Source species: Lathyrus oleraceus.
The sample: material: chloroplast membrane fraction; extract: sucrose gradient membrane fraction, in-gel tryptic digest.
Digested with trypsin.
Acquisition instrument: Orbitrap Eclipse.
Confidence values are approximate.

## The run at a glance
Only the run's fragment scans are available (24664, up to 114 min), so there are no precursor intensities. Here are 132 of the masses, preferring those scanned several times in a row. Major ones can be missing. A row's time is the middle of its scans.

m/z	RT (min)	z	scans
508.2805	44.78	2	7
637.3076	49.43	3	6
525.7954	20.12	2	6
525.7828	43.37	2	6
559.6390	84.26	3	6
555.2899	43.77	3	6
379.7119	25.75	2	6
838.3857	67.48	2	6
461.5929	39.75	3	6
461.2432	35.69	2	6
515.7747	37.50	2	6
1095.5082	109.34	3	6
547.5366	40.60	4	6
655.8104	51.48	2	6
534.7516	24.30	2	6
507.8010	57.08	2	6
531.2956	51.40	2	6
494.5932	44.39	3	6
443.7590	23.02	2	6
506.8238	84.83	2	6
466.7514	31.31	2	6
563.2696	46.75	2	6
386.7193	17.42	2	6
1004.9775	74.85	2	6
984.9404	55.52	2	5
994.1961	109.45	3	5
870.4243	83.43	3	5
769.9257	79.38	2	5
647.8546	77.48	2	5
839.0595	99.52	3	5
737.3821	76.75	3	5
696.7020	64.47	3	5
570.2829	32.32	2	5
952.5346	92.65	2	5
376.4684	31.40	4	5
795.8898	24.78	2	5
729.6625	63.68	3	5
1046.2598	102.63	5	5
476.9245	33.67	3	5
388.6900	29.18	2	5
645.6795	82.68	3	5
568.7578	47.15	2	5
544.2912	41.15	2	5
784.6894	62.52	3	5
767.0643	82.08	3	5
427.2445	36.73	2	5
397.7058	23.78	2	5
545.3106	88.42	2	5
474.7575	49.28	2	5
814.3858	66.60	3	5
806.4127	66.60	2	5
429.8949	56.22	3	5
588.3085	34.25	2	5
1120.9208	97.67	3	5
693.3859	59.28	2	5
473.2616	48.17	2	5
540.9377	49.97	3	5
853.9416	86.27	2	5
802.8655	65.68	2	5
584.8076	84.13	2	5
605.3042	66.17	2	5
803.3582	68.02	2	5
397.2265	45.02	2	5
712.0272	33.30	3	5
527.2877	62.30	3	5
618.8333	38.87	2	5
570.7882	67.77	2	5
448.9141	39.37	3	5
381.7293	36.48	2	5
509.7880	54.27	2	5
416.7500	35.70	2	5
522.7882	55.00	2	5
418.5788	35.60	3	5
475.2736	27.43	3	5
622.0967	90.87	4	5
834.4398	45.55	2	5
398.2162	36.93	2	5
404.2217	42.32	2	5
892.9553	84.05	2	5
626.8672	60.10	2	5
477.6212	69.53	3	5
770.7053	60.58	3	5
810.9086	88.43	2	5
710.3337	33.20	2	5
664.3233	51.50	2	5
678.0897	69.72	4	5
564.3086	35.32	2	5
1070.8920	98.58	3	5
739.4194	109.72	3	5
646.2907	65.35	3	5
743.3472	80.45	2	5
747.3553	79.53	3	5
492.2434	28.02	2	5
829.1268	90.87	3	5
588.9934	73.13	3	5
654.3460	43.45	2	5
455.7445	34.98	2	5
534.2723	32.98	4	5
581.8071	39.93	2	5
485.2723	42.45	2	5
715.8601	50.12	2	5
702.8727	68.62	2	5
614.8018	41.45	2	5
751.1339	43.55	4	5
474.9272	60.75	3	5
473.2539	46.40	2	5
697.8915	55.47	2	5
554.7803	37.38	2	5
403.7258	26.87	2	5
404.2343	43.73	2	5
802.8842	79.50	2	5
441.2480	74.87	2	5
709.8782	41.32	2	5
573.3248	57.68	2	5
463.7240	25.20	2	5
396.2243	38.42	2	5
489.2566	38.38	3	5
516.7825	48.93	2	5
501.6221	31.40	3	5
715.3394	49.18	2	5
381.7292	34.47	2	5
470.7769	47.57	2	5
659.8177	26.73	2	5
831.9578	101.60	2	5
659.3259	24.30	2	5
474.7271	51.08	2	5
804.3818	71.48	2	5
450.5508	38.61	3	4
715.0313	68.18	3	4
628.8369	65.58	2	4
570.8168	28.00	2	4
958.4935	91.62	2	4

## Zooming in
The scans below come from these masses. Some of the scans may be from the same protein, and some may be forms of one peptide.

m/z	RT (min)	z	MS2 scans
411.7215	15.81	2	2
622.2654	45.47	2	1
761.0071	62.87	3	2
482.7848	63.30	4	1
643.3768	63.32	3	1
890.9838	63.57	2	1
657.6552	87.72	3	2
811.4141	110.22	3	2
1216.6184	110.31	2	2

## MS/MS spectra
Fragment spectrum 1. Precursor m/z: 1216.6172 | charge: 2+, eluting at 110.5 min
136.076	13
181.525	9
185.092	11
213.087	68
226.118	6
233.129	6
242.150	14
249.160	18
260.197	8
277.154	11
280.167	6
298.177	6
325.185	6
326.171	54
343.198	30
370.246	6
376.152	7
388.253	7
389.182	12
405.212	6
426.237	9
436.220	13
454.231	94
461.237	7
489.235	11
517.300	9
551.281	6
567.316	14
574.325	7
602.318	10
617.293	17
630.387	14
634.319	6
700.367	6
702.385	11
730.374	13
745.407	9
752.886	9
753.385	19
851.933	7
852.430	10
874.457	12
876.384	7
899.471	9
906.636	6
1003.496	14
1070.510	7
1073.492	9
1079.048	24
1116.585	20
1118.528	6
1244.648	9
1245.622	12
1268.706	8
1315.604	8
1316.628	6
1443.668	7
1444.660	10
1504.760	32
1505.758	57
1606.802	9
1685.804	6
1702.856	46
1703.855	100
Fragment matches: 136.076 Imm-Y; 249.160 a2; 260.197 y2; 277.154 b2; 326.171 internal PDL; 370.246 y3-H2O; 376.152 internal YPD; 388.253 y3; 389.182 internal PYQ; 405.212 internal YQL; 454.231 internal PDLQ; 461.237 a4; 489.235 b4; 517.300 y4; 551.281 internal PDLQP; 574.325 a5; 602.318 b5; 630.387 y5; 700.367 internal PTPYQL; 702.385 a6; 730.374 b6; 745.407 y6; 752.886 y12++; 851.933 y14++; 852.430 y14++ 13C; 874.457 y7; 1003.496 y8; 1116.585 y9; 1244.648 y10; 1316.628 b11; 1504.760 y12; 1505.758 y12 13C; 1685.804 y14-NH3; 1702.856 y14
Candidate: IYPDLQPTPYQLEEDLEQLK (0.99)

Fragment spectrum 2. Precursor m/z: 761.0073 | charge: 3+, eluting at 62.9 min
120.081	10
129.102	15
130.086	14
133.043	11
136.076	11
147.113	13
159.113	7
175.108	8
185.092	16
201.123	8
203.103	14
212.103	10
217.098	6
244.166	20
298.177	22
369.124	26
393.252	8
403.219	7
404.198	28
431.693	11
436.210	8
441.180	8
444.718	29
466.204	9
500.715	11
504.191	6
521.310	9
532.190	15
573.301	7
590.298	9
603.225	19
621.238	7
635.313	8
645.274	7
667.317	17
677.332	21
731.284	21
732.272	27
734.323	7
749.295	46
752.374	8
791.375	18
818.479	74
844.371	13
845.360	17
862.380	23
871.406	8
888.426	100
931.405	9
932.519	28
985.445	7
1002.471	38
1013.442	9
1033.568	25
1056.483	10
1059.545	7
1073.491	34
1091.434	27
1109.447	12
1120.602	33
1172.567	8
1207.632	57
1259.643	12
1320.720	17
Fragment matches: 129.102 y1-H2O; 130.086 y1-NH3; 133.043 Imm-C(cam); 136.076 Imm-Y; 147.113 y1; 212.103 internal NP; 244.166 y2; 369.124 b3-NH3; 404.198 y3; 444.718 y8++; 532.190 b4-NH3; 590.298 y5; 603.225 b5-NH3; 621.238 internal PC[+57.0215]YAE; 677.332 y6; 731.284 b6-H2O; 732.272 b6-NH3; 734.323 internal PC[+57.0215]YAEI; 749.295 b6; 791.375 y7; 844.371 b7-H2O; 845.360 b7-NH3; 862.380 b7; 871.406 y8-NH3; 888.426 y8; 985.445 y9-NH3; 1002.471 y9; 1056.483 y10-NH3; 1091.434 b9-H2O; 1109.447 b9; 1172.567 y11
Candidate: QPC[+57.0215]YAEIC[+57.0215]SVANPNSSVC[+57.0215]PK (0.99)
Likely co-fragmented peptide: TTLSSTNPSLQFVK/2 at m/z 761.91, with 203.103 b2; 393.252 y3; 403.219 b4; 521.310 y4; 818.479 y7; 932.519 y8; 1033.568 y9; 1120.602 y10; 1207.632 y11; 1320.720 y12

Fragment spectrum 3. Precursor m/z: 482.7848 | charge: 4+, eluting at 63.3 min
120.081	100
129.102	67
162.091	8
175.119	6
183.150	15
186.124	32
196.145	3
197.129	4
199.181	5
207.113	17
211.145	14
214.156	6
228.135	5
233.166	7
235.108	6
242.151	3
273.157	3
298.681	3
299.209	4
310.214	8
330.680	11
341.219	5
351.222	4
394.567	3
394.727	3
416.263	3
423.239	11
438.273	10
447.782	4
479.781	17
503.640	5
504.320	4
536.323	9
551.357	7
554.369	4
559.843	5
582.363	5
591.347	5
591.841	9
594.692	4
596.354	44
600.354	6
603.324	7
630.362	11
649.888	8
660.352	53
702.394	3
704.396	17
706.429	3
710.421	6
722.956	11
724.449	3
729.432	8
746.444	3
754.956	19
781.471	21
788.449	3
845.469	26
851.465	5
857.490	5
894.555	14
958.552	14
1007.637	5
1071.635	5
Fragment matches: 120.081 Imm-F; 175.119 y1; 183.150 internal PL-CO; 186.124 internal GK; 207.113 a2; 211.145 internal PL; 214.156 internal QI-CO; 228.135 internal VQ; 235.108 b2; 242.151 internal QI; 273.157 internal SGK; 298.681 y5-CH4SO++; 299.209 internal LGK; 310.214 internal PLV; 330.680 y5++; 341.219 internal LVQ; 394.727 y6++; 416.263 y3; 423.239 y7++; 438.273 internal PLVQ; 447.782 y8-CH4SO++; 479.781 y8++; 503.640 y13+++; 504.320 y9-CH4SO++; 536.323 y9++; 551.357 internal PLVQI; 591.841 y10-NH3++; 596.354 y5-CH4SO; 600.354 y10++; 630.362 b6; 649.888 y11++; 660.352 y5; 706.429 y12++; 722.956 y13-CH4SO++; 724.449 y6-CH4SO; 729.432 b7; 746.444 y13-NH3++; 754.956 y13++; 781.471 y7-CH4SO; 788.449 y6; 845.469 y7; 857.490 b8; 894.555 y8-CH4SO; 958.552 y8; 1007.637 y9-CH4SO; 1071.635 y9
Candidate: FSGKPLVQILGKPM[+15.9949]IQR (0.99)

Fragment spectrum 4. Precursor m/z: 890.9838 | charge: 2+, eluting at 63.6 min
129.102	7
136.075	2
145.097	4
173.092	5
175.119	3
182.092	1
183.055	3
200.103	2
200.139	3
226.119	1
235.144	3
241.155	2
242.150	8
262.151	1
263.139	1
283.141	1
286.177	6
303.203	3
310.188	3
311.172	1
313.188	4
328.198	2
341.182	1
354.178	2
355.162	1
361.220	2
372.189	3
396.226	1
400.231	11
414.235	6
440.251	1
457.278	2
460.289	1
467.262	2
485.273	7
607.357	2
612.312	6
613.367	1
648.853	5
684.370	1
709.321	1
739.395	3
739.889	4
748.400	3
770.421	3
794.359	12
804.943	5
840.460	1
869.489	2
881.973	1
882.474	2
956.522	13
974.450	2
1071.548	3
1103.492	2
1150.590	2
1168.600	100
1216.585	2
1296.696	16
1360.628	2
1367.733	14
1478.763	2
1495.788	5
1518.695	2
Fragment matches: 136.075 Imm-Y; 145.097 a2; 173.092 b2; 175.119 y1; 200.103 internal QA; 200.139 internal AK; 235.144 internal VY-CO; 242.150 internal IQ; 262.151 y2; 263.139 internal VY; 286.177 b3; 313.188 internal AIQ; 328.198 internal QAK; 341.182 internal KPD; 361.220 y3; 396.226 b4-H2O; 414.235 b4; 457.278 a5; 460.289 y4; 467.262 b5-H2O; 485.273 b5; 607.357 y5; 613.367 b6; 648.853 y11++; 684.370 y12++; 709.321 internal PDSVYF; 739.395 y13-H2O++; 739.889 y13-NH3++; 748.400 y13++; 770.421 y6; 804.943 y14++; 840.460 y15++; 869.489 y7; 881.973 parent-H2O++; 882.474 parent-NH3++; 956.522 y8; 1071.548 y9; 1150.590 y10-H2O; 1168.600 y10; 1296.696 y11; 1367.733 y12; 1478.763 y13-NH3; 1495.788 y13
Candidate: TAIQAKPDSVYFVVSR (0.99)

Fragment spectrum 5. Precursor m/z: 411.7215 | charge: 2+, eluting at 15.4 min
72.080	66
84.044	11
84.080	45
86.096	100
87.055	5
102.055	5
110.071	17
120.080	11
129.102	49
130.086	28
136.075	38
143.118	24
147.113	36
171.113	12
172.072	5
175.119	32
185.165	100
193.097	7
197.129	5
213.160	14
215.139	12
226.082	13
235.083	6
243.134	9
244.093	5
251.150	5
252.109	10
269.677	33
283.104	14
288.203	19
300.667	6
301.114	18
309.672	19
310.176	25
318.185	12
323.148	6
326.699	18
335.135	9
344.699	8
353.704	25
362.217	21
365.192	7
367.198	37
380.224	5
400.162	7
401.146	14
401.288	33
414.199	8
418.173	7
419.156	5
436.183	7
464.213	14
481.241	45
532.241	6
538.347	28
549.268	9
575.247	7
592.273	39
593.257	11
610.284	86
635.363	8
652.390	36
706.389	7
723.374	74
Fragment matches: 72.080 Imm-V; 84.044 Imm-E-H2O; 84.080 Imm-K-NH3; 86.096 Imm-L/I; 87.055 Imm-N; 102.055 Imm-E; 129.102 y1-H2O; 130.086 y1-NH3; 136.075 Imm-Y; 147.113 y1; 172.072 internal NG; 185.165 a2; 213.160 b2; 215.139 internal LE-CO; 226.082 internal EN-H2O; 243.134 internal LE; 244.093 internal EN; 283.104 internal ENG-H2O; 301.114 internal ENG; 310.176 y2; 335.135 internal NGY; 367.198 y3; 414.199 internal LENG; 464.213 y4-NH3; 481.241 y4; 592.273 y5-H2O; 593.257 y5-NH3; 610.284 y5; 723.374 y6
Candidate: VLENGYK (0.99)

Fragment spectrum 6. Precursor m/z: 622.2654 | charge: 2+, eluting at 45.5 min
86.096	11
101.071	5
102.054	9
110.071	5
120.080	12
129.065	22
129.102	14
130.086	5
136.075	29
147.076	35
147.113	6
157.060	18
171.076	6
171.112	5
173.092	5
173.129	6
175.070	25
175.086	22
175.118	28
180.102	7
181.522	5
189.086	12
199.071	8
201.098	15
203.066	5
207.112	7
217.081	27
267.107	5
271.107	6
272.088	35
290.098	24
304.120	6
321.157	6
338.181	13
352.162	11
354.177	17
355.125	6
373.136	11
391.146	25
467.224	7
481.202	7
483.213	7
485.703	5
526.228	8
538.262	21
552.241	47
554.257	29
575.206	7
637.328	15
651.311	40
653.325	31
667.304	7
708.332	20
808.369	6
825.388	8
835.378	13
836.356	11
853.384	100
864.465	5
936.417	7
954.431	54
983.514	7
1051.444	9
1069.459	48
Fragment matches: 102.054 Imm-E; 136.075 Imm-Y; 147.076 a2; 157.060 b2-H2O; 175.070 b2; 175.118 y1; 189.086 internal DT-CO; 199.071 internal DT-H2O; 203.066 internal SD; 217.081 internal DT; 272.088 b3-H2O; 290.098 b3; 321.157 y2-NH3; 338.181 y2; 373.136 b4-H2O; 391.146 b4; 467.224 y3; 526.228 y8-H2O++; 538.262 y4; 667.304 y5; 835.378 y6-H2O; 836.356 y6-NH3; 853.384 y6; 936.417 y7-H2O; 954.431 y7; 1051.444 y8-H2O; 1069.459 y8
Candidate: SSDTWEAEYR (0.75)

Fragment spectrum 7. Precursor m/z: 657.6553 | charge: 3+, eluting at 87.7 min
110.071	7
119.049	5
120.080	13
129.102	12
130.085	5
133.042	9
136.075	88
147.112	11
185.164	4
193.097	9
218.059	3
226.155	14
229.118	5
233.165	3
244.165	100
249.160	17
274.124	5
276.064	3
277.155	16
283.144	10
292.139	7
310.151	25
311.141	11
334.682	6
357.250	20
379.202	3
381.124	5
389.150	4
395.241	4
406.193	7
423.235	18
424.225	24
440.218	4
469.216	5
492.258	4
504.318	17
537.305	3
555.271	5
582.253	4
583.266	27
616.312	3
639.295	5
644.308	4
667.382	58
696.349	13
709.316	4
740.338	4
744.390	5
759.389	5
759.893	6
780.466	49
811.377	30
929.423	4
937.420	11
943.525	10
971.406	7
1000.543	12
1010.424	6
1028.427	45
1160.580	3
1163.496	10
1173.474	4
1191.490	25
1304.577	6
Fragment matches: 110.071 Imm-H; 120.080 Imm-F; 129.102 y1-H2O; 130.085 y1-NH3; 133.042 Imm-C(cam); 136.075 Imm-Y; 147.112 y1; 218.059 internal C[+57.0215]G; 226.155 y2-H2O; 229.118 internal LD; 244.165 y2; 249.160 internal YI-CO; 274.124 internal IC[+57.0215]; 276.064 internal DC[+57.0215]; 277.155 internal YI; 283.144 internal YF-CO; 292.139 b5++; 310.151 b3; 311.141 internal YF; 357.250 y3; 381.124 internal C[+57.0215]GY; 389.150 internal C[+57.0215]LD; 395.241 a4; 406.193 b7++; 423.235 b4; 424.225 internal IYF; 440.218 internal YIY; 504.318 y4; 537.305 internal IYFL; 555.271 a5; 583.266 b5; 667.382 y5; 696.349 b6; 780.466 y6; 811.377 b7; 943.525 y7; 971.406 b8; 1000.543 y8; 1010.424 b9-H2O; 1028.427 b9; 1160.580 y9; 1163.496 a10; 1173.474 b10-H2O; 1191.490 b10; 1304.577 b11
Candidate: ATHIC[+57.0215]LDC[+57.0215]GYIYFLPK (0.99)

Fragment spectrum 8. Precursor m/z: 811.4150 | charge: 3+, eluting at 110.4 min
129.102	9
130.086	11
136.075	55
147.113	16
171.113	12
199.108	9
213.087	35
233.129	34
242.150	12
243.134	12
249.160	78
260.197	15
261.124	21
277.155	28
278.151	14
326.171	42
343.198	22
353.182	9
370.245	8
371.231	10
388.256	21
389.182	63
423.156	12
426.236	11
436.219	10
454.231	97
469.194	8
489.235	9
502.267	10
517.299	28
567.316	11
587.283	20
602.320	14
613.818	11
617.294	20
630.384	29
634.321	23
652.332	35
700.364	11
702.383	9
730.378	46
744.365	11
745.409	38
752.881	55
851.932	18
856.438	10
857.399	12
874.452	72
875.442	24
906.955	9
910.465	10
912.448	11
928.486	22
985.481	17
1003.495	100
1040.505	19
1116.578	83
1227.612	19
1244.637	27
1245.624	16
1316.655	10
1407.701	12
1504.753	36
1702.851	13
The same neutral mass as scan 1, in a different charge state and at about the same time. Recurring here: scan 1's y7, y8, y9, y10, y12, y12++, y14 and y14++.
Fragment matches: 129.102 y1-H2O; 130.086 y1-NH3; 136.075 Imm-Y; 147.113 y1; 171.113 internal PT-CO; 199.108 internal PT; 213.087 internal PD; 233.129 internal YP-CO; 242.150 internal LQ; 243.134 internal LE; 249.160 a2; 260.197 y2; 261.124 internal YP; 277.155 b2; 326.171 internal PDL; 370.245 y3-H2O; 371.231 y3-NH3; 388.256 y3; 389.182 internal PYQ; 454.231 internal PDLQ; 489.235 b4; 502.267 internal PYQL; 517.299 y4; 587.283 internal PTPYQ; 602.320 b5; 613.818 y10-H2O++; 630.384 y5; 652.332 internal PDLQPT; 700.364 internal PTPYQL; 702.383 a6; 730.378 b6; 744.365 y12-NH3++; 745.409 y6; 752.881 y12++; 851.932 y14++; 856.438 y7-H2O; 874.452 y7; 906.955 y15-H2O++; 910.465 b8-H2O; 928.486 b8; 985.481 y8-H2O; 1003.495 y8; 1116.578 y9; 1227.612 y10-NH3; 1244.637 y10; 1316.655 b11; 1407.701 y11; 1504.753 y12; 1702.851 y14
Candidate: IYPDLQPTPYQLEEDLEQLK (0.99)

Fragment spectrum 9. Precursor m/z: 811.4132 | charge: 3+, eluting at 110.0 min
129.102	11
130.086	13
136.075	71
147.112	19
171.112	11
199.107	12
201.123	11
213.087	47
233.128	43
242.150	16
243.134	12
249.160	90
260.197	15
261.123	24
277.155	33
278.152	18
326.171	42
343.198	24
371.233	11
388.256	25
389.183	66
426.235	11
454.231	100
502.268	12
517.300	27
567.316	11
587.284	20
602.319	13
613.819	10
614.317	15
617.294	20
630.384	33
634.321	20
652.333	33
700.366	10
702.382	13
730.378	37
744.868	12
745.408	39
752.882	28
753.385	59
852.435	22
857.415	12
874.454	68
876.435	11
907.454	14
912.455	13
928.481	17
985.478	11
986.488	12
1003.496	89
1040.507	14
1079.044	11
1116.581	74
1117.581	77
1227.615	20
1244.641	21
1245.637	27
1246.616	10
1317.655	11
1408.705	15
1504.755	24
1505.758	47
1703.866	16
Same neutral mass as scan 1, at another charge and at about the same time. The peaks in common include scan 1's y5, y6, y7, y8, y9, y10, y12 and y12++.
Fragment matches: 129.102 y1-H2O; 130.086 y1-NH3; 136.075 Imm-Y; 147.112 y1; 171.112 internal PT-CO; 199.107 internal PT; 213.087 internal PD; 233.128 internal YP-CO; 242.150 internal LQ; 243.134 internal LE; 249.160 a2; 260.197 y2; 261.123 internal YP; 277.155 b2; 326.171 internal PDL; 371.233 y3-NH3; 388.256 y3; 389.183 internal PYQ; 454.231 internal PDLQ; 502.268 internal PYQL; 517.300 y4; 587.284 internal PTPYQ; 602.319 b5; 613.819 y10-H2O++; 614.317 y10-H2O++ 13C; 630.384 y5; 652.333 internal PDLQPT; 700.366 internal PTPYQL; 702.382 a6; 730.378 b6; 745.408 y6; 752.882 y12++; 874.454 y7; 907.454 y15-NH3++; 928.481 b8; 985.478 y8-H2O; 986.488 y8-H2O 13C; 1003.496 y8; 1116.581 y9; 1117.581 y9 13C; 1227.615 y10-NH3; 1244.641 y10; 1245.637 y10 13C; 1504.755 y12
Candidate: IYPDLQPTPYQLEEDLEQLK (0.99)

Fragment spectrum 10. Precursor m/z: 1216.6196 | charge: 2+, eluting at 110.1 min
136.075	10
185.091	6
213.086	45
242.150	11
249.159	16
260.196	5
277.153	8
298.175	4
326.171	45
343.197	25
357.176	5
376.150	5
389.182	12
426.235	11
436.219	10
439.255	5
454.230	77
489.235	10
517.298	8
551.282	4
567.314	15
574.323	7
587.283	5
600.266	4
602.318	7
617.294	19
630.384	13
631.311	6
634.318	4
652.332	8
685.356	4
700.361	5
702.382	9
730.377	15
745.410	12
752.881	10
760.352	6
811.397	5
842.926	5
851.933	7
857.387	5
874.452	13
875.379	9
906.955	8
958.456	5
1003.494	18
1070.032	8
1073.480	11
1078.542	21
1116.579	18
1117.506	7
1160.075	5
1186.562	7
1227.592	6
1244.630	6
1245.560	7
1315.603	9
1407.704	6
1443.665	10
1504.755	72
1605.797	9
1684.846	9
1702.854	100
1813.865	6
The same neutral mass as scan 8, in a different charge state and at about the same time. Shared peaks include that scan's y8, y9, y10, y11, y12, y12++, y14 and y14++.
Fragment matches: 136.075 Imm-Y; 185.091 internal PD-CO; 213.086 internal PD; 242.150 internal LQ; 249.159 a2; 260.196 y2; 277.153 b2; 326.171 internal PDL; 357.176 internal DLQ; 376.150 internal YPD; 389.182 internal PYQ; 454.230 internal PDLQ; 489.235 b4; 517.298 y4; 551.282 internal PDLQP; 574.323 a5; 587.283 internal PTPYQ; 602.318 b5; 630.384 y5; 631.311 internal PYQLE; 652.332 internal PDLQPT; 702.382 a6; 730.377 b6; 745.410 y6; 752.881 y12++; 760.352 internal PYQLEE; 842.926 y14-H2O++; 851.933 y14++; 874.452 y7; 906.955 y15-H2O++; 1003.494 y8; 1070.032 y18-NH3++; 1078.542 y18++; 1116.579 y9; 1160.075 y19++; 1244.630 y10; 1407.704 y11; 1504.755 y12; 1605.797 y13; 1684.846 y14-H2O; 1702.854 y14
Candidate: IYPDLQPTPYQLEEDLEQLK (0.99)

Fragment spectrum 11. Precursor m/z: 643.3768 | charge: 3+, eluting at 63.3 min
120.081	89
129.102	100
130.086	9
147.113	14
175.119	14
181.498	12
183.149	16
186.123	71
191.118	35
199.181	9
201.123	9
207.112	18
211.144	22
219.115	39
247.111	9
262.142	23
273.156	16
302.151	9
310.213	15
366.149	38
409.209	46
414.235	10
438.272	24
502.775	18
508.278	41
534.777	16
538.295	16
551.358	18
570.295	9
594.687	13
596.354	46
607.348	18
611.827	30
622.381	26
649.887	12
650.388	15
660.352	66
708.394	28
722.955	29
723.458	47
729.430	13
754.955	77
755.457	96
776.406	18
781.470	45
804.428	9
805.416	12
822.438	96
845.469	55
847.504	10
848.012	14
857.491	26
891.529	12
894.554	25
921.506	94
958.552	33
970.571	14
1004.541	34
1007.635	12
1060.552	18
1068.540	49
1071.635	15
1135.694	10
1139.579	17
The same neutral mass as scan 3, in a different charge state and at about the same time. The peaks in common include scan 3's b8, y1, y5, y7, y8, y9, y11++ and y13++.
Fragment matches: 120.081 Imm-F; 175.119 y1; 207.112 a2; 273.156 internal SGK; 310.213 internal PLV; 438.272 internal PLVQ; 551.358 internal PLVQI; 596.354 y5-CH4SO; 649.887 y11++; 650.388 y11++ 13C; 660.352 y5; 722.955 y13-CH4SO++; 723.458 y13-CH4SO++ 13C; 729.430 b7; 754.955 y13++; 755.457 y13++ 13C; 781.470 y7-CH4SO; 845.469 y7; 857.491 b8; 894.554 y8-CH4SO; 958.552 y8; 970.571 b9; 1007.635 y9-CH4SO; 1071.635 y9; 1135.694 y10-CH4SO
Candidate: FSGKPLVQILGKPM[+15.9949]IQR (0.99)
Likely co-fragmented peptide: FAM[+15.9949]VNTVVFDK/2 at m/z 643.83, with 147.113 y1; 219.115 b2; 262.142 y2; 366.149 b3; 409.209 y3; 508.278 y4; 607.348 y5; 708.394 y6; 822.438 y7; 921.506 y8; 1068.540 y9; 1139.579 y10

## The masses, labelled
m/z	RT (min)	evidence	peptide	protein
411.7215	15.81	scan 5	VLENGYK	3-deoxy-manno-octulosonate cytidylyltransferase (A0A9D5AMJ8)
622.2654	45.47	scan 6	SSDTWEAEYR (uncertain)	-
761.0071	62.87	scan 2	QPC[+57.0215]YAEIC[+57.0215]SVANPNSSVC[+57.0215]PK	Beta-carotene isomerase D27-like C-terminal domain-containing protein (A0A9D4WPP9)
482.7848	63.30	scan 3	FSGKPLVQILGKPM[+15.9949]IQR	3-deoxy-manno-octulosonate cytidylyltransferase (A0A9D5AMJ8)
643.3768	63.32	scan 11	FSGKPLVQILGKPM[+15.9949]IQR	3-deoxy-manno-octulosonate cytidylyltransferase (A0A9D5AMJ8)
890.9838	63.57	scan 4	TAIQAKPDSVYFVVSR	Rubredoxin family protein (A0A9D4YKM3)
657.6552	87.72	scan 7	ATHIC[+57.0215]LDC[+57.0215]GYIYFLPK	Rubredoxin family protein (A0A9D4YKM3)
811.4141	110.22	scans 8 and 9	IYPDLQPTPYQLEEDLEQLK	3-deoxy-manno-octulosonate cytidylyltransferase (A0A9D5AMJ8)
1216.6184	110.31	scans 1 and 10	IYPDLQPTPYQLEEDLEQLK	3-deoxy-manno-octulosonate cytidylyltransferase (A0A9D5AMJ8)

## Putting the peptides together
- Scans 1, 3, 5, 8, 9, 10 and 11: 3 peptides of 3-deoxy-manno-octulosonate cytidylyltransferase (KIW84_056404, A0A9D5AMJ8). These scans cover residues 70-86 and 244-270 of its 302 residues.
- Scans 4 and 7: 2 peptides of Rubredoxin family protein (KIW84_025499, A0A9D4YKM3). These scans cover residues 142-157 and 187-202 of its 264 residues.